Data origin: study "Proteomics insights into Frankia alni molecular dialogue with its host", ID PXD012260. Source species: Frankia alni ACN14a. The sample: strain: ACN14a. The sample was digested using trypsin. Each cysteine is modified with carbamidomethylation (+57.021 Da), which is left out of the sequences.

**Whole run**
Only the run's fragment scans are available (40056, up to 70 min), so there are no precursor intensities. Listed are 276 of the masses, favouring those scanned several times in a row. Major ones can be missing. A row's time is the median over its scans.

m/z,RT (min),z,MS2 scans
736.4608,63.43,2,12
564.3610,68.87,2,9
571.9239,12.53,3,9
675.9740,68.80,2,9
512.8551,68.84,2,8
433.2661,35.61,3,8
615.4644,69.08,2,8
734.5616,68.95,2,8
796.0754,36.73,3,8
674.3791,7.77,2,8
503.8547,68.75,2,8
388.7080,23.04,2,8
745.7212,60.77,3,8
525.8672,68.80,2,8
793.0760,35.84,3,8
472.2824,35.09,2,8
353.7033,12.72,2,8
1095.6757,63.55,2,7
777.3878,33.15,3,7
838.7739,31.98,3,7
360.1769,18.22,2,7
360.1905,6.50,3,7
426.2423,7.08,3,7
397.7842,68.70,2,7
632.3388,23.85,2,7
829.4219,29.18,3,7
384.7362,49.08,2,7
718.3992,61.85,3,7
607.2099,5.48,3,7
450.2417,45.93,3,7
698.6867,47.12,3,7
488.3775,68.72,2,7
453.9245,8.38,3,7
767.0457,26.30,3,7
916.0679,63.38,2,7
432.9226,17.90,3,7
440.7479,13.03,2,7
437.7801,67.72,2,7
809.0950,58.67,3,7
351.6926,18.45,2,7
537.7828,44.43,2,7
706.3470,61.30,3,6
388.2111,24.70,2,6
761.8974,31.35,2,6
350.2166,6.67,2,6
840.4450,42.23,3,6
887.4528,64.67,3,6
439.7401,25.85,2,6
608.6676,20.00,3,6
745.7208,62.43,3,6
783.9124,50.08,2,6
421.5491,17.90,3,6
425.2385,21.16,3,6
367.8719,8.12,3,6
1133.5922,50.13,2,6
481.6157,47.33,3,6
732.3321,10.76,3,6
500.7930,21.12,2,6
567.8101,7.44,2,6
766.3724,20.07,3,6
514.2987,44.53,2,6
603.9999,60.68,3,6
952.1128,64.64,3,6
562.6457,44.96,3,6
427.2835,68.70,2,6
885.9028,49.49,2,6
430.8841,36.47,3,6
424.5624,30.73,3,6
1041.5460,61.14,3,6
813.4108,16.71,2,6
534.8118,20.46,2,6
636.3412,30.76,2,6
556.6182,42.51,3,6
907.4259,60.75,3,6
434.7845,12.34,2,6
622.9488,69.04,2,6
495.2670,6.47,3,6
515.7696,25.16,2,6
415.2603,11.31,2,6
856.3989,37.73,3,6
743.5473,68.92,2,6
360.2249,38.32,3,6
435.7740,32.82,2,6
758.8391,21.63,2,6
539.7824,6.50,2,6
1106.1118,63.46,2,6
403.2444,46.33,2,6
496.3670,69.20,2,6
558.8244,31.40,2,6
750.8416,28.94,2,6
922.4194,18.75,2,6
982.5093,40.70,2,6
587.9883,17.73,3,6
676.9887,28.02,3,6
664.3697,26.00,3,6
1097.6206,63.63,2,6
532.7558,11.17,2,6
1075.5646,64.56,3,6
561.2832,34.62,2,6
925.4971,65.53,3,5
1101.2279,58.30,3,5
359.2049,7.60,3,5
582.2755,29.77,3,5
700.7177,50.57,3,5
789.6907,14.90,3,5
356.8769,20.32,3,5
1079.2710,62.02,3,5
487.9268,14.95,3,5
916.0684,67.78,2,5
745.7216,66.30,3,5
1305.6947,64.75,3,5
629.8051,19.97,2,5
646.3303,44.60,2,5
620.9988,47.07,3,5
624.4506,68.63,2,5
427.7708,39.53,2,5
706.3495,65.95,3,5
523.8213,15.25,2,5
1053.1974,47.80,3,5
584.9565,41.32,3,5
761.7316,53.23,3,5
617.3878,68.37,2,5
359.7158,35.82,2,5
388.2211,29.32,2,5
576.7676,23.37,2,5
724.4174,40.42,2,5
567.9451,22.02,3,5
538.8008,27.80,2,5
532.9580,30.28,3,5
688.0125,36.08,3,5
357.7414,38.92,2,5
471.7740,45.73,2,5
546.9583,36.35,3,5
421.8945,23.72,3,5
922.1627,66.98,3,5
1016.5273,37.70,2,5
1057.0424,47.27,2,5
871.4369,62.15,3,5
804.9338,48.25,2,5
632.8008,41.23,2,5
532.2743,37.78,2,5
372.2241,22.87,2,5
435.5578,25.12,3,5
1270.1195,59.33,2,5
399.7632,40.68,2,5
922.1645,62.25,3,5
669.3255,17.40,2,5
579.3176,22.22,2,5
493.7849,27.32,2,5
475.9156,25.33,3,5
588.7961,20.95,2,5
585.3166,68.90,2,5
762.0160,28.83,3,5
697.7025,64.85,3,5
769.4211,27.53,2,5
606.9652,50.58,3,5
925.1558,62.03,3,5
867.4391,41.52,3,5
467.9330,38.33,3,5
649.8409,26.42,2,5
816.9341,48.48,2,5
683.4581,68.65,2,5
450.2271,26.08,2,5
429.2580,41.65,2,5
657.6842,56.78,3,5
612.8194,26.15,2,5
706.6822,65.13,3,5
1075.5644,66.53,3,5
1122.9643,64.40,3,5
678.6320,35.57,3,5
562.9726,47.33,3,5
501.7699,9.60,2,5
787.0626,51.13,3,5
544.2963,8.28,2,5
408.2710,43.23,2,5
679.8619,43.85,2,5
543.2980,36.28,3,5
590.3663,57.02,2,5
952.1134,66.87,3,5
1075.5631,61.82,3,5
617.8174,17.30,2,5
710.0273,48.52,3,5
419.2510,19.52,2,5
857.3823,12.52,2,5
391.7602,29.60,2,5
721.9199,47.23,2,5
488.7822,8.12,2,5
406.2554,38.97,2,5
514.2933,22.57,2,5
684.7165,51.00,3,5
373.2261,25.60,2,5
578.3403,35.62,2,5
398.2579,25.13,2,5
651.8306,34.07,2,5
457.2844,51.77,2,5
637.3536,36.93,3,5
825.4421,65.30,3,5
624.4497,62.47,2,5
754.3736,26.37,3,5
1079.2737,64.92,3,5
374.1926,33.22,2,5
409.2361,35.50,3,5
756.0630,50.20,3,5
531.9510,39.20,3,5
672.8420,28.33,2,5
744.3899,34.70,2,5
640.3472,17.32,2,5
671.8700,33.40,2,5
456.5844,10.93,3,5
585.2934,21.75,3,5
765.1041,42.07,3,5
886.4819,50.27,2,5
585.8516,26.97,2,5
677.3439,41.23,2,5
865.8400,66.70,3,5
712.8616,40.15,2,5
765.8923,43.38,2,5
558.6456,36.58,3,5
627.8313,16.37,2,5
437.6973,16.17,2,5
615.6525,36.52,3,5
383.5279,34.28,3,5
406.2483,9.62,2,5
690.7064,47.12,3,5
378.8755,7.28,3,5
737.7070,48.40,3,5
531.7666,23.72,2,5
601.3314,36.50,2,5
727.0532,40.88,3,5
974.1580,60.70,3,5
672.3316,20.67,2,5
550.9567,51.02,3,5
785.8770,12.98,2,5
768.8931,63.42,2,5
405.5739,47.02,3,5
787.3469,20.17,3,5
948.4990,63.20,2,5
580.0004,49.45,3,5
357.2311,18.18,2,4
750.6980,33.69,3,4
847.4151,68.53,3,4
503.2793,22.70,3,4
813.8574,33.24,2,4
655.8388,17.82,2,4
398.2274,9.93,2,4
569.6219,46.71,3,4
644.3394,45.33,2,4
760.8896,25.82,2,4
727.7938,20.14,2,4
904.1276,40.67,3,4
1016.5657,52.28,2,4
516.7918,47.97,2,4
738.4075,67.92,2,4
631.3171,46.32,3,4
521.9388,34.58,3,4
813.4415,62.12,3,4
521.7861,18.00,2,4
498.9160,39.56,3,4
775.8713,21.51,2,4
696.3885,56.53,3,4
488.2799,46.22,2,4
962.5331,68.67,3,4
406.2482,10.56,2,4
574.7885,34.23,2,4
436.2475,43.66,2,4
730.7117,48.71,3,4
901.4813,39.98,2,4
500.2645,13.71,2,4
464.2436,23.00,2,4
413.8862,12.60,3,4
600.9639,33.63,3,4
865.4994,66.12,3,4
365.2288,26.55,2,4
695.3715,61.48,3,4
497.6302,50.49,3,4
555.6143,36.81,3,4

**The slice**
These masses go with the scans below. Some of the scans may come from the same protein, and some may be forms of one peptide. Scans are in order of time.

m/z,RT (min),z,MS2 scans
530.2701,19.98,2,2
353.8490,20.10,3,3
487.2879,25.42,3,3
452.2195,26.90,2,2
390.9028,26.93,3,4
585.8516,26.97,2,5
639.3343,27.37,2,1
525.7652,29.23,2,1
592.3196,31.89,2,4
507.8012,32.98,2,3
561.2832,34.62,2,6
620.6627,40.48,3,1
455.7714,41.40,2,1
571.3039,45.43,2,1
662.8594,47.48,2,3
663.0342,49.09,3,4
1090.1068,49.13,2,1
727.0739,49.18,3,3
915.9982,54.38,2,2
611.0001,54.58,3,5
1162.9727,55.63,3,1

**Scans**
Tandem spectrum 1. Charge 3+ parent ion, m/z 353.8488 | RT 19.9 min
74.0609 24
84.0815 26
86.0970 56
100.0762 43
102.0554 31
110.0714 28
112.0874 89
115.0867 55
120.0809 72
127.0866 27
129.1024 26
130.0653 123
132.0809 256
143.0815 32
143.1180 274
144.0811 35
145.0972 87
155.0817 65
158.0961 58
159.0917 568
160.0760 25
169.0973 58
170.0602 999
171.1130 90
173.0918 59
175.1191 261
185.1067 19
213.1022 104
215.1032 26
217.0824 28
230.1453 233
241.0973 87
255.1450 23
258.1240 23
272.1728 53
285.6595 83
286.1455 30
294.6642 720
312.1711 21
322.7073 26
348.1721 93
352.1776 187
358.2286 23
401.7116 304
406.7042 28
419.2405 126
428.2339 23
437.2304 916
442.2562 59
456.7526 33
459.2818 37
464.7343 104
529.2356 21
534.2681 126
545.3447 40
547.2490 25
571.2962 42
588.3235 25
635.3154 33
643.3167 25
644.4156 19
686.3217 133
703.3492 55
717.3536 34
Putative IDs:
#1 WAVDEGARR - firm, 99%
From: Stress-inducible protein putative adenine nucleotide-binding domain (FRAAL4243, Q0RHY8)
Fragment assignments:
imm(E) 102.0554
imm(R-NH3) 112.0874
internal AV-CO 143.1180
imm(W) 159.0917
internal AV 171.1130
y(1) 175.1191
internal VD 215.1032
y(4) 2+ 230.1453
b(2) 258.1240
y(5)-H2O 2+ 285.6595
y(5) 2+ 294.6642
parent-NH3 3+ 348.1721
y(6) 2+ 352.1776
y(7) 2+ 401.7116
y(8) 2+ 437.2304
y(4)-NH3 442.2562
y(4) 459.2818
y(5)-NH3 571.2962
y(5) 588.3235
y(6)-NH3 686.3217
y(6) 703.3492

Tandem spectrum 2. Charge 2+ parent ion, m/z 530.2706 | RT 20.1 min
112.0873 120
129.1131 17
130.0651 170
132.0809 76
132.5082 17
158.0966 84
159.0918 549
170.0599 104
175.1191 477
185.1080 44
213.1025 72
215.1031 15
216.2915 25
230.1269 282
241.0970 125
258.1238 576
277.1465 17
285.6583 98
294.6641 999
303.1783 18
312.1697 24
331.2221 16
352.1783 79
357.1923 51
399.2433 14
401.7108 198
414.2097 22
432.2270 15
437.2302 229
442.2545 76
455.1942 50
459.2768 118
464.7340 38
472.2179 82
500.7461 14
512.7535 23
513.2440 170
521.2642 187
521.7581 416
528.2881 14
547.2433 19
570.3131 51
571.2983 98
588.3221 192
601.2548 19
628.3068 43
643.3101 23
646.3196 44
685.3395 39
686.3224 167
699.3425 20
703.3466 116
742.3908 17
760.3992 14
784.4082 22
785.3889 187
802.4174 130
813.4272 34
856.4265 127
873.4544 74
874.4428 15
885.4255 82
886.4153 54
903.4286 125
Same neutral mass as scan 1, in a different charge state and at about the same time. Recurring here: scan 1's y(1), y(4), y(5), y(5) 2+, y(6), y(6) 2+, y(7) 2+ and y(8) 2+.
Putative IDs:
#1 WAVDEGARR - firm, 99%
From: Stress-inducible protein putative adenine nucleotide-binding domain (FRAAL4243, Q0RHY8)
Fragment assignments:
imm(R-NH3) 112.0873
imm(R) 129.1131
imm(W) 159.0918
y(1) 175.1191
internal VD 215.1031
a(2) 230.1269
b(2) 258.1238
y(5)-H2O 2+ 285.6583
y(5) 2+ 294.6641
y(2) 331.2221
y(6) 2+ 352.1783
b(3) 357.1923
y(7) 2+ 401.7108
internal EGAR 414.2097
y(8) 2+ 437.2302
y(4)-NH3 442.2545
y(4) 459.2768
b(4) 472.2179
parent-H2O 2+ 521.2642
parent-NH3 2+ 521.7581
y(5)-H2O 570.3131
y(5)-NH3 571.2983
y(5) 588.3221
y(6)-H2O 685.3395
y(6)-NH3 686.3224
y(6) 703.3466
y(7)-H2O 784.4082
y(7)-NH3 785.3889
y(7) 802.4174
y(8)-NH3 856.4265
y(8) 873.4544
b(8) 885.4255

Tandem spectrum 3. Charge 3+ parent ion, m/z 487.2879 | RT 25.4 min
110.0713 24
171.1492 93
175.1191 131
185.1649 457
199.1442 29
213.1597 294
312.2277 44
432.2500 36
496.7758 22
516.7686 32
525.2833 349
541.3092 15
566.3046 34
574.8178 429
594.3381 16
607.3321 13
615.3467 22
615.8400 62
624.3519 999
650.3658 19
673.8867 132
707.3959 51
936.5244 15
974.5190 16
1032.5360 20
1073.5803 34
Putative IDs:
#1 LVVVGERGPGALHR - firm, 99%
From: Stress-inducible protein putative adenine nucleotide-binding domain (FRAAL4243, Q0RHY8)
Fragment assignments:
imm(H) 110.0713
internal VV-CO 171.1492
y(1) 175.1191
a(2) 185.1649
internal VV 199.1442
b(2) 213.1597
b(3) 312.2277
y(8) 2+ 432.2500
y(9) 2+ 496.7758
y(10)-NH3 2+ 516.7686
y(10) 2+ 525.2833
y(11)-NH3 2+ 566.3046
y(11) 2+ 574.8178
y(12)-H2O 2+ 615.3467
y(12)-NH3 2+ 615.8400
y(12) 2+ 624.3519
y(13) 2+ 673.8867
y(7) 707.3959
y(9)-H2O 974.5190
y(10)-NH3 1032.5360

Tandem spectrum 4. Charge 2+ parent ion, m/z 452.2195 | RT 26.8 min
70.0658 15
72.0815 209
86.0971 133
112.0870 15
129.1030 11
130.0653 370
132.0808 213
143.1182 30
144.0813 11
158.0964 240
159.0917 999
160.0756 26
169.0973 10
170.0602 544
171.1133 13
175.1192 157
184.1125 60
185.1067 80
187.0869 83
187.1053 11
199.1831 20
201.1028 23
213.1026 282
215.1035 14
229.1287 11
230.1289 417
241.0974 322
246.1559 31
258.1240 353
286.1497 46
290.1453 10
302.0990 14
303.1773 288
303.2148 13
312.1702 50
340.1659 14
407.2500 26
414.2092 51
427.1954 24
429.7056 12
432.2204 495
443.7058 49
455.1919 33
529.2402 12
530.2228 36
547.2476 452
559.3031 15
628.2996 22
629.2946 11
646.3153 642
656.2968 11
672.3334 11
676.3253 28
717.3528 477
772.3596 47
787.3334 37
Relative to scan 1, the neutral mass is about 156.10 Da lighter. Recurring here: scan 1's b(2) and y(1). Shifted by that mass: that scan's y(4) to 303.1773 (y(3) here), y(5) to 432.2204 (y(4) here), y(6) to 547.2476 (y(5) here).
Putative IDs:
#1 WAVDEGAR - firm, 99%
From: Stress-inducible protein putative adenine nucleotide-binding domain (FRAAL4243, Q0RHY8)
Fragment assignments:
imm(V) 72.0815
imm(R-NH3) 112.0870
internal AV-CO 143.1182
imm(W) 159.0917
internal AV 171.1133
y(1) 175.1192
internal VD 215.1035
y(2)-NH3 229.1287
a(2) 230.1289
y(2) 246.1559
b(2) 258.1240
y(3)-NH3 286.1497
internal DEG 302.0990
y(3) 303.1773
y(4)-H2O 414.2092
y(4) 432.2204
parent-NH3 2+ 443.7058
y(5)-H2O 529.2402
y(5)-NH3 530.2228
y(5) 547.2476
y(6)-H2O 628.2996
y(6)-NH3 629.2946
y(6) 646.3153
y(7) 717.3528

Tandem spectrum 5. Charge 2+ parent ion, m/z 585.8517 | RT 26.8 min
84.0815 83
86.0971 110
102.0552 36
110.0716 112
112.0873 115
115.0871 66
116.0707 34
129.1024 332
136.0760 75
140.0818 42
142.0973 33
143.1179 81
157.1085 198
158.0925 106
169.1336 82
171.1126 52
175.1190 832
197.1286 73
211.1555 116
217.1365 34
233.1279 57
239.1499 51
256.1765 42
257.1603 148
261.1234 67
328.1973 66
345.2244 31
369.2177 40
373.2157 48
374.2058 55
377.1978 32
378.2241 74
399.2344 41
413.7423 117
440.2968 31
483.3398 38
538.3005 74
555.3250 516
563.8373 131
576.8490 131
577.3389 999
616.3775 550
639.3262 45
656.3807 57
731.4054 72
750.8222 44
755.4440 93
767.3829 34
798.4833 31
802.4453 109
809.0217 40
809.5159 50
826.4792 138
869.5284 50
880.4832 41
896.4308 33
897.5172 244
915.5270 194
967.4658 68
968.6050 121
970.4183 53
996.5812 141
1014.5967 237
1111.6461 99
Putative IDs:
#1 RVLADTVAAVR - firm, 99%
From: Stress-inducible protein putative adenine nucleotide-binding domain (FRAAL4243, Q0RHY8)
Fragment assignments:
imm(L/I) 86.0971
imm(R-NH3) 112.0873
internal VA-CO 143.1179
y(1)-H2O 157.1085
y(1)-NH3 158.0925
internal VA 171.1126
y(1) 175.1190
b(2)-NH3 239.1499
b(2) 256.1765
y(2)-NH3 257.1603
y(3)-NH3 328.1973
y(3) 345.2244
b(7)-H2O 2+ 369.2177
b(7) 2+ 378.2241
y(4)-NH3 399.2344
b(8) 2+ 413.7423
b(4) 440.2968
b(5)-NH3 538.3005
b(5) 555.3250
parent-H2O 2+ 576.8490
parent-NH3 2+ 577.3389
y(6) 616.3775
y(7) 731.4054
b(7) 755.4440
a(8) 798.4833
y(8) 802.4453
b(8) 826.4792
b(9)-NH3 880.4832
b(9) 897.5172
y(9) 915.5270
b(10) 996.5812
y(10) 1014.5967

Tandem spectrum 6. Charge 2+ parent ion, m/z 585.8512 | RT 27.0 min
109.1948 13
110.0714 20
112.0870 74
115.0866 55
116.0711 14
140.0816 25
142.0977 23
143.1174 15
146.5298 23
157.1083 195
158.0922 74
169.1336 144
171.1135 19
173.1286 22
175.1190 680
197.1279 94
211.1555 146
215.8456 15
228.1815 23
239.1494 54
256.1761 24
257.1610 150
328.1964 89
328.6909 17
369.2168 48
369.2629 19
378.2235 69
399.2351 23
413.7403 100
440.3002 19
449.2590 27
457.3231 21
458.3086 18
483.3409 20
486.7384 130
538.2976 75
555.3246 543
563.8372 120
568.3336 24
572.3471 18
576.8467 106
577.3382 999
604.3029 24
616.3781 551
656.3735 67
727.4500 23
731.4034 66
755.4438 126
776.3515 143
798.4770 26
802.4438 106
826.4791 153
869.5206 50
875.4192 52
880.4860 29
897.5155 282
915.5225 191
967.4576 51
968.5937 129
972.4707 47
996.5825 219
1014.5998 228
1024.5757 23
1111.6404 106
Same precursor as scan 5 and at about the same time. Recurring here: that scan's b(9), b(10), y(1), y(6), y(7), y(8), y(9) and y(10).
Putative IDs:
#1 RVLADTVAAVR - firm, 99%
From: Stress-inducible protein putative adenine nucleotide-binding domain (FRAAL4243, Q0RHY8)
Fragment assignments:
imm(R-NH3) 112.0870
internal VA-CO 143.1174
y(1)-H2O 157.1083
y(1)-NH3 158.0922
internal VA 171.1135
y(1) 175.1190
a(2) 228.1815
b(2)-NH3 239.1494
b(2) 256.1761
y(2)-NH3 257.1610
y(3)-NH3 328.1964
b(6) 2+ 328.6909
b(7)-H2O 2+ 369.2168
b(3) 369.2629
b(7) 2+ 378.2235
y(4)-NH3 399.2351
b(8) 2+ 413.7403
b(4) 440.3002
b(9) 2+ 449.2590
b(5)-NH3 538.2976
b(5) 555.3246
parent-H2O 2+ 576.8467
parent-NH3 2+ 577.3382
y(6) 616.3781
b(6) 656.3735
a(7) 727.4500
y(7) 731.4034
b(7) 755.4438
y(8) 802.4438
b(8) 826.4791
a(9) 869.5206
b(9)-NH3 880.4860
b(9) 897.5155
y(9) 915.5225
a(10) 968.5937
b(10) 996.5825
y(10) 1014.5998
Probable co-eluting peptide: SLPVGDGGEVSR [z=2] - y(6) 604.3029, y(8) 776.3515, y(9) 875.4192, y(10) 972.4707

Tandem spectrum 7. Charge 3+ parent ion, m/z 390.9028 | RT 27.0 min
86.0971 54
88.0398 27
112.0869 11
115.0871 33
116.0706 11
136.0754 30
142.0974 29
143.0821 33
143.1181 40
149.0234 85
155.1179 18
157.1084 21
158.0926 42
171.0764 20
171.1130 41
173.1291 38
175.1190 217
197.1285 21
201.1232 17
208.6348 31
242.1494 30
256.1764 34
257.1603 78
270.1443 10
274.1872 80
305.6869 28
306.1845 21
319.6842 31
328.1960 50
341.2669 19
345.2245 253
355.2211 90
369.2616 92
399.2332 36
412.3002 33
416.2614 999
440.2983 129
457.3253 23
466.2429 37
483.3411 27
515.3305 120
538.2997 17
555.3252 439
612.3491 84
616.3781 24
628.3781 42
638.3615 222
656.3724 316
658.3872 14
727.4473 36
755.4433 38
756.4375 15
Same neutral mass as scan 6, in a different charge state and at about the same time. Shared peaks include that scan's b(2), b(3), b(4), b(5), b(6), b(7), y(1) and y(6).
Putative IDs:
#1 RVLADTVAAVR - firm, 99%
From: Stress-inducible protein putative adenine nucleotide-binding domain (FRAAL4243, Q0RHY8)
Fragment assignments:
imm(L/I) 86.0971
imm(D) 88.0398
imm(R-NH3) 112.0869
internal AA-CO 115.0871
internal AA 143.0821
internal VA-CO 143.1181
y(1)-H2O 157.1084
y(1)-NH3 158.0926
internal VA 171.1130
internal TV-CO 173.1291
y(1) 175.1190
internal TV 201.1232
y(4) 2+ 208.6348
internal VAA 242.1494
b(2) 256.1764
y(2)-NH3 257.1603
y(2) 274.1872
b(6)-H2O 2+ 319.6842
y(3)-NH3 328.1960
a(3) 341.2669
y(3) 345.2245
b(3) 369.2616
y(4)-NH3 399.2332
a(4) 412.3002
y(4) 416.2614
b(4) 440.2983
y(5) 515.3305
b(5)-NH3 538.2997
b(5) 555.3252
y(6) 616.3781
a(6) 628.3781
b(6)-H2O 638.3615
b(6) 656.3724
a(7) 727.4473
b(7) 755.4433

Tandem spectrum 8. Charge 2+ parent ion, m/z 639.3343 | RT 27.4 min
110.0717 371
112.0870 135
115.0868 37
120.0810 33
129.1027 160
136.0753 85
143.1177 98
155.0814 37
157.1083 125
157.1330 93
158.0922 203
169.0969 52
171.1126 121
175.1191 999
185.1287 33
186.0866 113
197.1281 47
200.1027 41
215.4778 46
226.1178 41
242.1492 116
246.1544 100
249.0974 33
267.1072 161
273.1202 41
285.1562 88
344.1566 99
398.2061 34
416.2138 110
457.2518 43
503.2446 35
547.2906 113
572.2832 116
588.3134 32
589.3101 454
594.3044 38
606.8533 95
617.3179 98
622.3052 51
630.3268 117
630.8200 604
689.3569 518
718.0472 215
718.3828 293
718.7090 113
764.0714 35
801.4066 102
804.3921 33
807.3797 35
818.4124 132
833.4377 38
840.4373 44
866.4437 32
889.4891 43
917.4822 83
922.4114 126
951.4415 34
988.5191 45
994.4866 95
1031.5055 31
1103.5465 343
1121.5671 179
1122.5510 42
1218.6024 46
Putative IDs:
#1 RAVFDTAGVADR - firm, 99%
From: Stress-inducible protein putative adenine nucleotide-binding domain (FRAAL4243, Q0RHY8)
Fragment assignments:
imm(R-NH3) 112.0870
imm(F) 120.0810
internal AV-CO 143.1177
y(1)-H2O 157.1083
y(1)-NH3 158.0922
internal AV 171.1126
y(1) 175.1191
y(2)-NH3 273.1202
y(3)-NH3 344.1566
b(4)-NH3 457.2518
b(5)-NH3 572.2832
y(6) 588.3134
b(5) 589.3101
parent-H2O 2+ 630.3268
parent-NH3 2+ 630.8200
y(7) 689.3569
y(8) 804.3921
b(8) 818.4124
a(9) 889.4891
b(9) 917.4822
y(9) 951.4415
b(10) 988.5191
b(11) 1103.5465
y(11) 1121.5671

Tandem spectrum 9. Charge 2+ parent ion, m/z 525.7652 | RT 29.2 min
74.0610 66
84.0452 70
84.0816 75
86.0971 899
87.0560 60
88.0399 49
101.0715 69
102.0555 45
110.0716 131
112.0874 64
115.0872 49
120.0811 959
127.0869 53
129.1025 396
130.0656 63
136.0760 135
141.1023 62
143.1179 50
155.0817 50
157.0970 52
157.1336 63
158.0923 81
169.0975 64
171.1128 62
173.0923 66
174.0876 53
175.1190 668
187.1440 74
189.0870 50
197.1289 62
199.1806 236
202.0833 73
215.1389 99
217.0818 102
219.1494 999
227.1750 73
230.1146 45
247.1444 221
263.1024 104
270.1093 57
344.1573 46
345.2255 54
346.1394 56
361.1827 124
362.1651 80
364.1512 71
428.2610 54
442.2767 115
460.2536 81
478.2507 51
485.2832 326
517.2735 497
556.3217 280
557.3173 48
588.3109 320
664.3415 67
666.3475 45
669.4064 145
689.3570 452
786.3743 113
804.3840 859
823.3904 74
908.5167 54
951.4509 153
Against scan 8, this peptide measures about 227.14 Da lighter. Shared peaks include scan 8's y(1), y(6), y(7), y(8) and y(9).
Putative IDs:
#1 VFDTAGVADR - firm, 99%
From: Stress-inducible protein putative adenine nucleotide-binding domain (FRAAL4243, Q0RHY8)
Fragment assignments:
imm(T) 74.0610
imm(D) 88.0399
imm(R-NH3) 112.0874
imm(F) 120.0811
internal GV-CO 129.1025
internal VA-CO 143.1179
internal TA-H2O 155.0817
internal GV 157.0970
y(1)-NH3 158.0923
internal VA 171.1128
internal TA 173.0923
y(1) 175.1190
internal DT-CO 189.0870
internal DT 217.0818
a(2) 219.1494
internal TAG 230.1146
b(2) 247.1444
internal FD 263.1024
b(3)-H2O 344.1573
internal FDT-H2O 346.1394
y(3) 361.1827
internal FDT 364.1512
y(4) 460.2536
y(5) 517.2735
y(6) 588.3109
y(7) 689.3570
y(8)-H2O 786.3743
y(8) 804.3840
y(9) 951.4509

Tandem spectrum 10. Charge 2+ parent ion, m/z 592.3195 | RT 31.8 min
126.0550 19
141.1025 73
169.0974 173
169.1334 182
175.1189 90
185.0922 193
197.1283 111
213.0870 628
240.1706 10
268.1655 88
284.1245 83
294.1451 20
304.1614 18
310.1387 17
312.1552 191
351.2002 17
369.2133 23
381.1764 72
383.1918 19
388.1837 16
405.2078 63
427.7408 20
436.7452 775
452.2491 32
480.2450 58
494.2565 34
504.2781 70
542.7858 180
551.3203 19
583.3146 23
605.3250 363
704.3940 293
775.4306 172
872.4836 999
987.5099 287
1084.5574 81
Putative IDs:
#1 VPDPAVTVTER - firm, 99%
From: Stress-inducible protein putative adenine nucleotide-binding domain (FRAAL4243, Q0RHY8)
Fragment assignments:
internal PA-CO 141.1025
internal PA 169.0974
a(2) 169.1334
y(1) 175.1189
internal PD-CO 185.0922
b(2) 197.1283
internal PD 213.0870
internal PAV 268.1655
internal DPA 284.1245
b(3)-H2O 294.1451
y(2) 304.1614
internal PDP 310.1387
b(3) 312.1552
internal PAVT 369.2133
internal PDPA 381.1764
internal DPAV 383.1918
y(3)-NH3 388.1837
y(3) 405.2078
y(8)-H2O 2+ 427.7408
y(8) 2+ 436.7452
a(5) 452.2491
b(5) 480.2450
y(9) 2+ 494.2565
y(4) 504.2781
y(10) 2+ 542.7858
parent-H2O 2+ 583.3146
y(5) 605.3250
y(6) 704.3940
y(7) 775.4306
y(8) 872.4836
y(9) 987.5099
y(10) 1084.5574

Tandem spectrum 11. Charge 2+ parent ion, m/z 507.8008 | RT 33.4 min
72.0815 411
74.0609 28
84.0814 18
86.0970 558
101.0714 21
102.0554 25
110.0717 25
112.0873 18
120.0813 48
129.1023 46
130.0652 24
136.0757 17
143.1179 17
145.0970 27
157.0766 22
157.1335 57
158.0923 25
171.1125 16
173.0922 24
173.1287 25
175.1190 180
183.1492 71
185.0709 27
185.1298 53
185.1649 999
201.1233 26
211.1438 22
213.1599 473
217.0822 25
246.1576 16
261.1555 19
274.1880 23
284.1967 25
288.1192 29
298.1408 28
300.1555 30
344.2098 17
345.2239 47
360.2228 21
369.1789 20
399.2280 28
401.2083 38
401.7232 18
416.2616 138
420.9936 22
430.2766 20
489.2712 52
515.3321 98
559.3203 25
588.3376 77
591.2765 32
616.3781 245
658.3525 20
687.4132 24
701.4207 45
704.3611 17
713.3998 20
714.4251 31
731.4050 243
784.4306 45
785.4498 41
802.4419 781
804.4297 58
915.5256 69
Against scan 7, this peptide measures about 156.10 Da lighter. Recurring here: that scan's y(1), y(2), y(3), y(4), y(5) and y(6). Shifted by that mass: scan 7's b(3) to 213.1599 (b(2) here), b(4) to 284.1967 (b(3) here), b(5) to 399.2280 (b(4) here).
Putative IDs:
#1 VLADTVAAVR - firm, 99%
From: Stress-inducible protein putative adenine nucleotide-binding domain (FRAAL4243, Q0RHY8)
Fragment assignments:
imm(V) 72.0815
imm(T) 74.0609
imm(L/I) 86.0970
imm(R-NH3) 112.0873
internal VA-CO 143.1179
internal LA-CO 157.1335
y(1)-NH3 158.0923
internal VA 171.1125
internal TV-CO 173.1287
y(1) 175.1190
internal LA 185.1298
a(2) 185.1649
internal TV 201.1233
b(2) 213.1599
y(2) 274.1880
b(3) 284.1967
internal ADT 288.1192
internal LAD 300.1555
y(3) 345.2239
b(4) 399.2280
y(8) 2+ 401.7232
y(4) 416.2616
y(5) 515.3321
y(6) 616.3781
y(7)-H2O 713.3998
y(7) 731.4050
y(8)-H2O 784.4306
y(8) 802.4419
y(9) 915.5256
Probable co-eluting peptide: ESVIVEVGGK [z=2] - b(2) 217.0822, y(3) 261.1555, y(4) 360.2228, y(6) 588.3376, y(7) 701.4207

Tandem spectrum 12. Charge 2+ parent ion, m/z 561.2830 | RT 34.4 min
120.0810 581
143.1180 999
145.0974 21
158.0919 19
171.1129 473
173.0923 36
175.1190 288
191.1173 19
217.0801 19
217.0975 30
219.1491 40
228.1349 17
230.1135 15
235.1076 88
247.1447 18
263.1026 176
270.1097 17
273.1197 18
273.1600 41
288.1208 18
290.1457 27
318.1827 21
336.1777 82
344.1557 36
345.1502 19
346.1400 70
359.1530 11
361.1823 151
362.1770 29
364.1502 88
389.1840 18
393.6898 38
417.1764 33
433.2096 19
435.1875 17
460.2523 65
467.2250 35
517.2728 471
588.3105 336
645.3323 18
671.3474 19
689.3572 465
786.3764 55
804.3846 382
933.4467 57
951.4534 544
Relative to scan 9, this peptide measures about 71.04 Da heavier. The peaks in common include scan 9's y(1), y(3), y(4), y(5), y(6), y(7), y(8) and y(9). Moved by the same mass: scan 9's b(2) to 318.1827 (b(3) here).
Putative IDs:
#1 AVFDTAGVADR - firm, 99%
From: Stress-inducible protein putative adenine nucleotide-binding domain (FRAAL4243, Q0RHY8)
Fragment assignments:
imm(F) 120.0810
a(2) 143.1180
internal TA-CO 145.0974
y(1)-NH3 158.0919
b(2) 171.1129
internal TA 173.0923
y(1) 175.1190
internal DT 217.0801
internal VF-CO 219.1491
internal AGV 228.1349
internal TAG 230.1135
internal FD-CO 235.1076
internal VF 247.1447
internal FD 263.1026
internal DTA-H2O 270.1097
y(2)-NH3 273.1197
internal DTA 288.1208
y(2) 290.1457
b(3) 318.1827
y(7)-H2O 2+ 336.1777
y(3)-NH3 344.1557
internal FDT-H2O 346.1400
y(3) 361.1823
internal FDT 364.1502
y(8)-H2O 2+ 393.6898
b(4) 433.2096
internal FDTA 435.1875
y(4) 460.2523
y(9)-H2O 2+ 467.2250
y(5) 517.2728
y(6) 588.3105
y(7)-H2O 671.3474
y(7) 689.3572
y(8)-H2O 786.3764
y(8) 804.3846
y(9)-H2O 933.4467
y(9) 951.4534

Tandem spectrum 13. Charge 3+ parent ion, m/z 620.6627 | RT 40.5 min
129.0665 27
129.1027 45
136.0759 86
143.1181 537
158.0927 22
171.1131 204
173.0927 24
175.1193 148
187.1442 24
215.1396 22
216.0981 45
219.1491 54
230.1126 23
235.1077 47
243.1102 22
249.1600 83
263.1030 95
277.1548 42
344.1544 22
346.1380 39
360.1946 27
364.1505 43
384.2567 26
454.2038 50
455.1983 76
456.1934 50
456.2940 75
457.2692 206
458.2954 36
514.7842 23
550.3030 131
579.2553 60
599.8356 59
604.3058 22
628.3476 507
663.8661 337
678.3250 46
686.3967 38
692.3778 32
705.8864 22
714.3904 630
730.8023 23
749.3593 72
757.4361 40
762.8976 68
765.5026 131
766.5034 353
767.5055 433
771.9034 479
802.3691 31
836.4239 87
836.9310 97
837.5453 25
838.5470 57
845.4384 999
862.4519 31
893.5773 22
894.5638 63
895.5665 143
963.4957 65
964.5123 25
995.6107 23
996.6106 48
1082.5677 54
Putative IDs:
#1 AVFDTAGVADRAGLAQAAR - firm, 99%
From: Stress-inducible protein putative adenine nucleotide-binding domain (FRAAL4243, Q0RHY8)
Fragment assignments:
internal AG 129.0665
a(2) 143.1181
y(1)-NH3 158.0927
b(2) 171.1131
internal TA 173.0927
y(1) 175.1193
internal TAG 230.1126
internal FD-CO 235.1077
internal FD 263.1030
internal FDT-H2O 346.1380
internal FDT 364.1505
y(9) 2+ 457.2692
y(10) 2+ 514.7842
y(11) 2+ 550.3030
y(12) 2+ 599.8356
y(13) 2+ 628.3476
y(14) 2+ 663.8661
y(7) 686.3967
y(15) 2+ 714.3904
y(8) 757.4361
y(16)-H2O 2+ 762.8976
y(16) 2+ 771.9034
y(17)-NH3 2+ 836.9310
y(17) 2+ 845.4384
y(11)-NH3 1082.5677

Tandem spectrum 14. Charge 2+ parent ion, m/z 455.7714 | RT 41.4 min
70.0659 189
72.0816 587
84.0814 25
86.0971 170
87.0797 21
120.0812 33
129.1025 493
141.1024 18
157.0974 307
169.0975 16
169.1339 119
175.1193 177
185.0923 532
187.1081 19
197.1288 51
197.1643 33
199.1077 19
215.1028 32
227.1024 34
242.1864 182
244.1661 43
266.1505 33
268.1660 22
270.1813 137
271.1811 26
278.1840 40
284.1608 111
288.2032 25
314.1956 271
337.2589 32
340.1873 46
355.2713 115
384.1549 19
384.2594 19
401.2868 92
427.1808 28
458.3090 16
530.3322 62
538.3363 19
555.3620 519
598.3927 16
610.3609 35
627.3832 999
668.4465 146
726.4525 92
Putative IDs:
#1 SPVPELLR - firm, 99%
From: Stress-inducible protein putative adenine nucleotide-binding domain (FRAAL4243, Q0RHY8)
Fragment assignments:
imm(P) 70.0659
imm(V) 72.0816
imm(L/I) 86.0971
a(2) 157.0974
internal PV-CO 169.1339
y(1) 175.1193
b(2) 185.0923
internal PV 197.1288
internal PE-CO 199.1077
internal PE 227.1024
b(3)-H2O 266.1505
b(3) 284.1608
y(2) 288.2032
y(5) 2+ 314.1956
internal PEL 340.1873
y(3)-NH3 384.2594
y(3) 401.2868
y(4) 530.3322
y(5)-NH3 610.3609
y(5) 627.3832
y(6) 726.4525

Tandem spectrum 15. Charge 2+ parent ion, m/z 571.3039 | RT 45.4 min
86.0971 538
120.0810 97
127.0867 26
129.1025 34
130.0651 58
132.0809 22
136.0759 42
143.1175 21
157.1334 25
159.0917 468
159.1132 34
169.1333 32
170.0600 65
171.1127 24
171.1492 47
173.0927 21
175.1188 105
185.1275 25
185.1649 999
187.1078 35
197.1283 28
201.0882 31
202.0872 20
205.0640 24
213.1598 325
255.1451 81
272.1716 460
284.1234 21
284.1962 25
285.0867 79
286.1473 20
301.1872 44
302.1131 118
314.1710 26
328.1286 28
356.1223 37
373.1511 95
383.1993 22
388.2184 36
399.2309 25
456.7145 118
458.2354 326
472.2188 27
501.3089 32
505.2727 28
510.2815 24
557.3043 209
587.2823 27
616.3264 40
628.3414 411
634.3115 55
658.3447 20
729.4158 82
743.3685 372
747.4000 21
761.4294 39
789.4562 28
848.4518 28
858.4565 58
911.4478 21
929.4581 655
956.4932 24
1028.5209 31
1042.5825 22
Putative IDs:
#1 LVWDAVGEPR - firm, 99%
From: Stress-inducible protein putative adenine nucleotide-binding domain (FRAAL4243, Q0RHY8)
Fragment assignments:
imm(L/I) 86.0971
internal AV-CO 143.1175
imm(W) 159.0917
internal AV 171.1127
y(1) 175.1188
a(2) 185.1649
b(2) 213.1598
y(2)-NH3 255.1451
y(2) 272.1716
internal GEP 284.1234
internal WD 302.1131
internal WDA 373.1511
y(3)-H2O 383.1993
y(8)-NH3 2+ 456.7145
y(4) 458.2354
internal VWDA 472.2188
y(5) 557.3043
y(6) 628.3414
y(7) 743.3685
y(9) 1028.5209

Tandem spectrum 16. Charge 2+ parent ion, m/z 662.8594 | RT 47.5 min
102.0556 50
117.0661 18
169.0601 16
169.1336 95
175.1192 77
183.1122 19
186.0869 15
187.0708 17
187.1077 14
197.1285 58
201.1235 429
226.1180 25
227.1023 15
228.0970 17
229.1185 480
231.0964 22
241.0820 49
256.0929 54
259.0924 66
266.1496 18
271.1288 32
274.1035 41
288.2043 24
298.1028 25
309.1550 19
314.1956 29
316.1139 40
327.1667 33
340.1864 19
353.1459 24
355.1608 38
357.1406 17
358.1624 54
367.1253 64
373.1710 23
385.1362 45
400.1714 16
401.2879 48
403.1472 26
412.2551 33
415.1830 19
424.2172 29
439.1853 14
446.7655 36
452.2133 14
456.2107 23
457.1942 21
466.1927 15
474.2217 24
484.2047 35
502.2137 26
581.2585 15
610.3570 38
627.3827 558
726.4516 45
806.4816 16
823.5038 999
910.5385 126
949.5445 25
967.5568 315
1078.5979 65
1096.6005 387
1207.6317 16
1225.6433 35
Relative to scan 14, the neutral mass is about 414.18 Da heavier. The peaks in common include scan 14's y(1), y(2), y(3), y(5) and y(6).
Putative IDs:
#1 VEEGSPVPELLR - firm, 99%
From: Stress-inducible protein putative adenine nucleotide-binding domain (FRAAL4243, Q0RHY8)
Fragment assignments:
imm(E) 102.0556
internal EG-H2O 169.0601
internal PV-CO 169.1336
y(1) 175.1192
internal EG 187.0708
internal PV 197.1285
a(2) 201.1235
internal PE 227.1023
b(2) 229.1185
internal EE-CO 231.0964
internal EE-H2O 241.0820
internal EGS-H2O 256.0929
internal EE 259.0924
internal EGS 274.1035
y(2) 288.2043
internal EEG-H2O 298.1028
internal EEG 316.1139
internal PEL 340.1864
b(3) 358.1624
y(3) 401.2879
internal EEGS 403.1472
y(7) 2+ 412.2551
b(4) 415.1830
y(8)-H2O 2+ 446.7655
a(5) 474.2217
b(5)-H2O 484.2047
b(5) 502.2137
b(6)-H2O 581.2585
y(5)-NH3 610.3570
y(5) 627.3827
y(6) 726.4516
y(7)-NH3 806.4816
y(7) 823.5038
y(8) 910.5385
y(9)-H2O 949.5445
y(9) 967.5568
y(10)-H2O 1078.5979
y(10) 1096.6005
y(11)-H2O 1207.6317
y(11) 1225.6433

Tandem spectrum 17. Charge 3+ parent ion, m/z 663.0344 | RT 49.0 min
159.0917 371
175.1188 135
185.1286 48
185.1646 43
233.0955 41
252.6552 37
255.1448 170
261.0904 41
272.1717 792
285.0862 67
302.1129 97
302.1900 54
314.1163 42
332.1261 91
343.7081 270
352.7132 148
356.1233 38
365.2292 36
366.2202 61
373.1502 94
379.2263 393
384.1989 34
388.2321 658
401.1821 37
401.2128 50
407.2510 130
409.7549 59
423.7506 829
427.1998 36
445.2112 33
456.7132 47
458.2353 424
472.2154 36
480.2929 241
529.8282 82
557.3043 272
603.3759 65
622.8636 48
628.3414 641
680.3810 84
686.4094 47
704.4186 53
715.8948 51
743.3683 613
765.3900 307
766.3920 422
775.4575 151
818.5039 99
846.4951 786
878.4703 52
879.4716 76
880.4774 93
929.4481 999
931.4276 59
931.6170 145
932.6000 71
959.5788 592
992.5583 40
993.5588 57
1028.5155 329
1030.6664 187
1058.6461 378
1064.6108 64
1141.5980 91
Compared with scan 15, the neutral mass is about 845.49 Da heavier. The peaks in common include that scan's y(1), y(2), y(4), y(5), y(6), y(7) and y(9). Moved by the same mass: scan 15's b(2) to 1058.6461 (b(10) here).
Putative IDs:
#1 RHLPVTAALVWDAVGEPR - firm, 99%
From: Stress-inducible protein putative adenine nucleotide-binding domain (FRAAL4243, Q0RHY8)
Fragment assignments:
imm(W) 159.0917
y(1) 175.1188
internal AL 185.1286
b(4) 2+ 252.6552
y(2)-NH3 255.1448
y(2) 272.1717
internal WD 302.1129
b(5) 2+ 302.1900
b(6)-H2O 2+ 343.7081
b(6) 2+ 352.7132
internal WDA 373.1502
b(7)-H2O 2+ 379.2263
b(7) 2+ 388.2321
internal VWD 401.1821
y(3) 401.2128
b(3) 407.2510
b(8) 2+ 423.7506
y(8)-NH3 2+ 456.7132
y(4) 458.2353
internal VWDA 472.2154
b(9) 2+ 480.2929
b(10) 2+ 529.8282
y(5) 557.3043
b(5) 603.3759
b(11) 2+ 622.8636
y(6) 628.3414
b(12) 2+ 680.3810
b(6)-H2O 686.4094
b(6) 704.4186
b(13) 2+ 715.8948
y(7) 743.3683
b(7) 775.4575
a(8) 818.5039
b(8) 846.4951
y(8) 929.4481
b(9) 959.5788
y(9) 1028.5155
b(10) 1058.6461
y(10) 1141.5980

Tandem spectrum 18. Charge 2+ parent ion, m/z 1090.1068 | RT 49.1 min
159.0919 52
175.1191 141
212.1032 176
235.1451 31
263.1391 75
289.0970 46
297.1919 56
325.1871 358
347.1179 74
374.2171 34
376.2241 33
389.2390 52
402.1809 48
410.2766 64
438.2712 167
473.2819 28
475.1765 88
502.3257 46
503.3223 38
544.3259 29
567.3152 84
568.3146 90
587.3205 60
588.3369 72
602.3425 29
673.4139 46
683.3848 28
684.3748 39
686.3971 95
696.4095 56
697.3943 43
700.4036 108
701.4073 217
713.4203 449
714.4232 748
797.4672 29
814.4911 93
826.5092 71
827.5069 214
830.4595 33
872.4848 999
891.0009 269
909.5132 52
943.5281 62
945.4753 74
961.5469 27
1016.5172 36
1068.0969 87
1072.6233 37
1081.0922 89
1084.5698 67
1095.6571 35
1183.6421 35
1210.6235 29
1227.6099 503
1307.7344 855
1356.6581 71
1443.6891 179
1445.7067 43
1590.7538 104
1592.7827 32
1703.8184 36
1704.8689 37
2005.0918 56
Compared with scan 10, the neutral mass is about 995.57 Da heavier. Recurring here: that scan's y(1), y(8) and y(10). Moved by the same mass: scan 10's b(3) to 1307.7344 (b(13) here).
Putative IDs:
#1 VLADTVAAVRVPDPAVTVTER - good, 90%
From: Stress-inducible protein putative adenine nucleotide-binding domain (FRAAL4243, Q0RHY8)
Fragment assignments:
y(1) 175.1191
y(5)-H2O 587.3205
b(12)-NH3 2+ 588.3369
y(8) 872.4848
y(17) 2+ 891.0009
parent-H2O 2+ 1081.0922
y(10) 1084.5698
b(11) 1095.6571
y(11) 1183.6421
b(13) 1307.7344
b(20) 2005.0918
Probable co-eluting peptide: WCQLFSEPNAGSDAAAVQAR [z=2] - b(2) 347.1179, y(3) 374.2171, y(4) 473.2819, b(3) 475.1765, y(7) 686.3971, y(10) 945.4753, y(11) 1016.5172, y(13) 1227.6099, y(14) 1356.6581, y(15) 1443.6891, y(16) 1590.7538

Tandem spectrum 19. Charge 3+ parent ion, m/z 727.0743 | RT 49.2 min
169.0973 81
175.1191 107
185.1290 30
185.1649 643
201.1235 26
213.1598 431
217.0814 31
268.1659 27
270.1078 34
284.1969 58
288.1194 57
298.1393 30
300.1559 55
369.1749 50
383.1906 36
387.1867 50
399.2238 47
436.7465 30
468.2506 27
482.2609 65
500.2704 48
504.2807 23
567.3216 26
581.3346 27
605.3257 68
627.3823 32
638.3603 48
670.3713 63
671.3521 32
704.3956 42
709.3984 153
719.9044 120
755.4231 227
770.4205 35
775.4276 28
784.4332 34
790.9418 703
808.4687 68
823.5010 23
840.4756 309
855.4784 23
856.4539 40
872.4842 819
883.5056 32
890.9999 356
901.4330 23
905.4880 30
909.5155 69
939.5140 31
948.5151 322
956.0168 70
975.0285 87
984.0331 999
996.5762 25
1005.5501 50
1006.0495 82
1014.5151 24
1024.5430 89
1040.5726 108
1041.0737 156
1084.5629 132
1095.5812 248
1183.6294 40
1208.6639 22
The same neutral mass as scan 18, in a different charge state and at about the same time. The peaks in common include that scan's y(1), y(8), y(10), y(11) and y(17) 2+.
Putative IDs:
#1 VLADTVAAVRVPDPAVTVTER - firm, 99%
From: Stress-inducible protein putative adenine nucleotide-binding domain (FRAAL4243, Q0RHY8)
Fragment assignments:
internal PA 169.0973
y(1) 175.1191
internal LA 185.1290
a(2) 185.1649
internal TV 201.1235
b(2) 213.1598
internal DT 217.0814
internal PAV 268.1659
internal ADT-H2O 270.1078
b(3) 284.1969
internal ADT 288.1194
internal LAD 300.1559
internal DPAV 383.1906
internal ADTV 387.1867
b(4) 399.2238
y(8) 2+ 436.7465
b(5)-H2O 482.2609
b(5) 500.2704
y(4) 504.2807
b(6)-H2O 581.3346
y(5) 605.3257
b(7) 670.3713
y(6) 704.3956
y(13) 2+ 719.9044
y(14) 2+ 755.4231
y(7) 775.4276
y(15) 2+ 790.9418
b(9) 840.4756
y(8) 872.4842
y(17) 2+ 890.9999
y(18)-H2O 2+ 939.5140
y(18) 2+ 948.5151
y(19)-H2O 2+ 975.0285
y(19) 2+ 984.0331
b(10) 996.5762
y(20) 2+ 1040.5726
y(20) 2+ 13C 1041.0737
y(10) 1084.5629
y(11) 1183.6294

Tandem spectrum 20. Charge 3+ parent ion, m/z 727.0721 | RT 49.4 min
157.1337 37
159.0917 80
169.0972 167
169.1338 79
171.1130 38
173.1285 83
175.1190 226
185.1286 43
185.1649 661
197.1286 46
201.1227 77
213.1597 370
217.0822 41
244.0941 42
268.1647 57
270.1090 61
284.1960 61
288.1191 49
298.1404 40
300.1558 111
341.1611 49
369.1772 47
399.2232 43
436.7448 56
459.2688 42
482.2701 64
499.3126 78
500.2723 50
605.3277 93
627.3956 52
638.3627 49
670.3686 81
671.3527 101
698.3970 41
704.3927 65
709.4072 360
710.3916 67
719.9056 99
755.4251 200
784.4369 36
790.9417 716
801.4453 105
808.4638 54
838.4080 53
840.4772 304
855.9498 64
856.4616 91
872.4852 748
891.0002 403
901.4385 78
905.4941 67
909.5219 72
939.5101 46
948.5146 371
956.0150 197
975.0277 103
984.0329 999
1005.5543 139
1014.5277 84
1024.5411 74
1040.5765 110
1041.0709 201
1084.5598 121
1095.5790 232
Same neutral mass as scan 18, in a different charge state and at about the same time. Shared peaks include scan 18's y(1), y(8), y(10) and y(17) 2+.
Putative IDs:
#1 VLADTVAAVRVPDPAVTVTER - firm, 99%
From: Stress-inducible protein putative adenine nucleotide-binding domain (FRAAL4243, Q0RHY8)
Fragment assignments:
internal LA-CO 157.1337
internal PA 169.0972
internal VP-CO 169.1338
internal VA 171.1130
internal TV-CO 173.1285
y(1) 175.1190
internal LA 185.1286
a(2) 185.1649
internal VP 197.1286
internal TV 201.1227
b(2) 213.1597
internal DT 217.0822
internal PAV 268.1647
internal ADT-H2O 270.1090
b(3) 284.1960
internal ADT 288.1191
internal LAD 300.1558
b(4) 399.2232
y(8) 2+ 436.7448
b(5) 500.2723
y(5) 605.3277
b(7) 670.3686
y(6) 704.3927
y(13) 2+ 719.9056
y(14) 2+ 755.4251
y(15) 2+ 790.9417
b(9) 840.4772
y(8) 872.4852
y(17) 2+ 891.0002
y(18)-H2O 2+ 939.5101
y(18) 2+ 948.5146
y(19)-H2O 2+ 975.0277
y(19) 2+ 984.0329
y(20) 2+ 1040.5765
y(20) 2+ 13C 1041.0709
y(10) 1084.5598

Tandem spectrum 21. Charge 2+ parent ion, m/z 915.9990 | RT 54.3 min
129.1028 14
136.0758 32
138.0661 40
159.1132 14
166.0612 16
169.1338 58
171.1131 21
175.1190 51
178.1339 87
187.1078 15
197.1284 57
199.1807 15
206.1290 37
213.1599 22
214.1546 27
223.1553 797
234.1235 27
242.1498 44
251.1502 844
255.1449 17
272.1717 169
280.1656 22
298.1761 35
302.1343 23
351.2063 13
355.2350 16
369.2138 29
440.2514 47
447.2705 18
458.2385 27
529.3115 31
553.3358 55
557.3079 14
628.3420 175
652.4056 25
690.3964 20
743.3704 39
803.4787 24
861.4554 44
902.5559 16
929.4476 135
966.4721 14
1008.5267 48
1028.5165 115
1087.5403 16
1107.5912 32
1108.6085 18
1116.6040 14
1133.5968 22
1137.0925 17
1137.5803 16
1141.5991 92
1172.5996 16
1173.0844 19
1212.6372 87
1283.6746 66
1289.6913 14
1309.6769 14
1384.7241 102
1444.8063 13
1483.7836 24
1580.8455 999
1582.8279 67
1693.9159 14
Compared with scan 17, the neutral mass is about 156.10 Da lighter. The peaks in common include scan 17's y(2), y(4), y(5), y(6), y(7), y(8), y(9) and y(10). Shifted by that mass: that scan's b(3) to 251.1502 (b(2) here), b(5) to 447.2705 (b(4) here), b(8) to 690.3964 (b(7) here), b(9) to 803.4787 (b(8) here).
Putative IDs:
#1 HLPVTAALVWDAVGEPR - firm, 99%
From: Stress-inducible protein putative adenine nucleotide-binding domain (FRAAL4243, Q0RHY8)
Fragment assignments:
internal PV-CO 169.1338
internal AV 171.1131
y(1) 175.1190
internal PV 197.1284
internal LV 213.1599
a(2) 223.1553
b(2) 251.1502
y(2)-NH3 255.1449
y(2) 272.1717
internal PVT-H2O 280.1656
internal PVT 298.1761
internal AALV 355.2350
internal PVTA 369.2138
internal PVTAA 440.2514
b(4) 447.2705
y(4) 458.2385
internal PVTAAL 553.3358
y(5) 557.3079
y(6) 628.3420
b(7) 690.3964
y(7) 743.3704
b(8) 803.4787
y(8) 929.4476
y(9) 1028.5165
y(10) 1141.5991
y(11) 1212.6372
y(12) 1283.6746
y(13) 1384.7241
y(14) 1483.7836
y(15) 1580.8455
y(16) 1693.9159

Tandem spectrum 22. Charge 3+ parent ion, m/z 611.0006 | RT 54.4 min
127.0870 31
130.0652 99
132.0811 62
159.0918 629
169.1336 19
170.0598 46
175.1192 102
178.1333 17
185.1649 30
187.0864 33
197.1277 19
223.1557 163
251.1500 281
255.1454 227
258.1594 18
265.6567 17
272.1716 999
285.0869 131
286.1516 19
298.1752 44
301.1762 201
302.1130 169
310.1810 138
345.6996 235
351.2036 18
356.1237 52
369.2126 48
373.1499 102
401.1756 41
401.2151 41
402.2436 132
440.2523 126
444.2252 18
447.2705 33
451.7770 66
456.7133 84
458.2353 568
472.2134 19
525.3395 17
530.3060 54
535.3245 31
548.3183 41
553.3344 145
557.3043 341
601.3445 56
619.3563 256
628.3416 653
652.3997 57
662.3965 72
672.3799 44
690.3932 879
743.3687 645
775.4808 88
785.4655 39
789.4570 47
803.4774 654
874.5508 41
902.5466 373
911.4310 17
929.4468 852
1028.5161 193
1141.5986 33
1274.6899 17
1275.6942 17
Same neutral mass as scan 21, at another charge and at about the same time. Recurring here: that scan's y(2), y(4), y(5), y(6), y(7), y(8), y(9) and y(10).
Putative IDs:
#1 HLPVTAALVWDAVGEPR - firm, 99%
From: Stress-inducible protein putative adenine nucleotide-binding domain (FRAAL4243, Q0RHY8)
Fragment assignments:
imm(W) 159.0918
internal PV-CO 169.1336
y(1) 175.1192
internal PV 197.1277
a(2) 223.1557
b(2) 251.1500
y(2)-NH3 255.1454
b(5)-H2O 2+ 265.6567
y(2) 272.1716
internal PVT 298.1752
b(6)-H2O 2+ 301.1762
internal WD 302.1130
b(6) 2+ 310.1810
b(7) 2+ 345.6996
internal PVTA 369.2126
internal WDA 373.1499
y(3) 401.2151
b(8) 2+ 402.2436
internal PVTAA 440.2523
b(4) 447.2705
b(9) 2+ 451.7770
y(8)-NH3 2+ 456.7133
y(4) 458.2353
b(5)-H2O 530.3060
b(5) 548.3183
internal PVTAAL 553.3344
y(5) 557.3043
b(6)-H2O 601.3445
b(6) 619.3563
y(6) 628.3416
a(7) 662.3965
b(7)-H2O 672.3799
b(7) 690.3932
y(7) 743.3687
a(8) 775.4808
b(8)-H2O 785.4655
b(8) 803.4774
a(9) 874.5508
b(9) 902.5466
y(8)-H2O 911.4310
y(8) 929.4468
y(9) 1028.5161
y(10) 1141.5986
b(12) 1274.6899
b(12) 13C 1275.6942

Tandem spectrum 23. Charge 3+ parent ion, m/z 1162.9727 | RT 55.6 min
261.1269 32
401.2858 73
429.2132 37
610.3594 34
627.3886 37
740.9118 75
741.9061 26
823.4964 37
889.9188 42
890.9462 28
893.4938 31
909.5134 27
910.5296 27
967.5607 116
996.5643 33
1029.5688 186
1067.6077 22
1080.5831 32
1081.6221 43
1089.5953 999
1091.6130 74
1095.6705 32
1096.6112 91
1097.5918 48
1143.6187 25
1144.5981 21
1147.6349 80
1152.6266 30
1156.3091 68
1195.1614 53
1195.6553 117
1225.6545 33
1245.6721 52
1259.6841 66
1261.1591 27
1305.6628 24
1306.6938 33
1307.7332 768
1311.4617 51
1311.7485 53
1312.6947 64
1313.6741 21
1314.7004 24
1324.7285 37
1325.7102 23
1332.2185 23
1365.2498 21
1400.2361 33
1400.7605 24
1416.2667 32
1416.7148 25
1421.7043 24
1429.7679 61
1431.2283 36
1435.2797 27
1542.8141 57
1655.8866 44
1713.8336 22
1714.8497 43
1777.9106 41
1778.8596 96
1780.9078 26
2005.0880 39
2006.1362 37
Putative IDs:
#1 VLADTVAAVRVPDPAVTVTERVEEGSPVPELLR isolated at M+2 - good, 90%
From: Stress-inducible protein putative adenine nucleotide-binding domain (FRAAL4243, Q0RHY8)
Fragment assignments:
y(3) 401.2858
y(5)-NH3 610.3594
y(5) 627.3886
y(13) 2+ 740.9118
y(7) 823.4964
y(8)-NH3 893.4938
y(8) 910.5296
y(9) 967.5607
b(10) 996.5643
y(20)-H2O 2+ 1080.5831
y(20) 2+ 1089.5953
b(11) 1095.6705
y(10) 1096.6112
parent-H2O 3+ 1156.3091
b(23) 2+ 1195.1614
y(22) 2+ 1195.6553
y(11) 1225.6545
b(24) 2+ 1259.6841
y(12)-H2O 1306.6938
b(13) 1307.7332
y(24)-NH3 2+ 1314.7004
y(12) 1324.7285
b(28) 2+ 1429.7679
y(27)-NH3 2+ 1435.2797
b(30) 2+ 1542.8141
b(32) 2+ 1655.8866
b(20) 2005.0880

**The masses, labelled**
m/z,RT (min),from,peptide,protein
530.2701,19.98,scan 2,WAVDEGARR,Stress-inducible protein putative adenine nucleotide-binding domain (Q0RHY8)
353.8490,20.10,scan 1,WAVDEGARR,Stress-inducible protein putative adenine nucleotide-binding domain (Q0RHY8)
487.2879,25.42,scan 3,LVVVGERGPGALHR,Stress-inducible protein putative adenine nucleotide-binding domain (Q0RHY8)
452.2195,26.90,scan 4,WAVDEGAR,Stress-inducible protein putative adenine nucleotide-binding domain (Q0RHY8)
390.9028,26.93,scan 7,RVLADTVAAVR,Stress-inducible protein putative adenine nucleotide-binding domain (Q0RHY8)
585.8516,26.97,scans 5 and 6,RVLADTVAAVR,Stress-inducible protein putative adenine nucleotide-binding domain (Q0RHY8)
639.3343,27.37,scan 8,RAVFDTAGVADR,Stress-inducible protein putative adenine nucleotide-binding domain (Q0RHY8)
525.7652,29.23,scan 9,VFDTAGVADR,Stress-inducible protein putative adenine nucleotide-binding domain (Q0RHY8)
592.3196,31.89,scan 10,VPDPAVTVTER,Stress-inducible protein putative adenine nucleotide-binding domain (Q0RHY8)
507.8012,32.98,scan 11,VLADTVAAVR,Stress-inducible protein putative adenine nucleotide-binding domain (Q0RHY8)
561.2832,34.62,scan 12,AVFDTAGVADR,Stress-inducible protein putative adenine nucleotide-binding domain (Q0RHY8)
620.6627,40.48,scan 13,AVFDTAGVADRAGLAQAAR,Stress-inducible protein putative adenine nucleotide-binding domain (Q0RHY8)
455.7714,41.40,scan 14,SPVPELLR,Stress-inducible protein putative adenine nucleotide-binding domain (Q0RHY8)
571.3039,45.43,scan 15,LVWDAVGEPR,Stress-inducible protein putative adenine nucleotide-binding domain (Q0RHY8)
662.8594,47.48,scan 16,VEEGSPVPELLR,Stress-inducible protein putative adenine nucleotide-binding domain (Q0RHY8)
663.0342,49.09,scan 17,RHLPVTAALVWDAVGEPR,Stress-inducible protein putative adenine nucleotide-binding domain (Q0RHY8)
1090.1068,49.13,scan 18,VLADTVAAVRVPDPAVTVTER,Stress-inducible protein putative adenine nucleotide-binding domain (Q0RHY8)
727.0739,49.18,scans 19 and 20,VLADTVAAVRVPDPAVTVTER,Stress-inducible protein putative adenine nucleotide-binding domain (Q0RHY8)
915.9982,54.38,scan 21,HLPVTAALVWDAVGEPR,Stress-inducible protein putative adenine nucleotide-binding domain (Q0RHY8)
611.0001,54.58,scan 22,HLPVTAALVWDAVGEPR,Stress-inducible protein putative adenine nucleotide-binding domain (Q0RHY8)
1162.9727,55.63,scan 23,VLADTVAAVRVPDPAVTVTERVEEGSPVPELLR isolated at M+2,Stress-inducible protein putative adenine nucleotide-binding domain (Q0RHY8)

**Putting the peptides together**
- Scans 1, 2, 3, 4, 5, 6, 7, 8, 9, 10, 11, 12, 13, 14, 15, 16, 17, 18, 19, 20, 21, 22 and 23: 17 peptides of Stress-inducible protein putative adenine nucleotide-binding domain (FRAAL4243, Q0RHY8). These scans cover residues 16-94 and 101-114 of its 300 residues.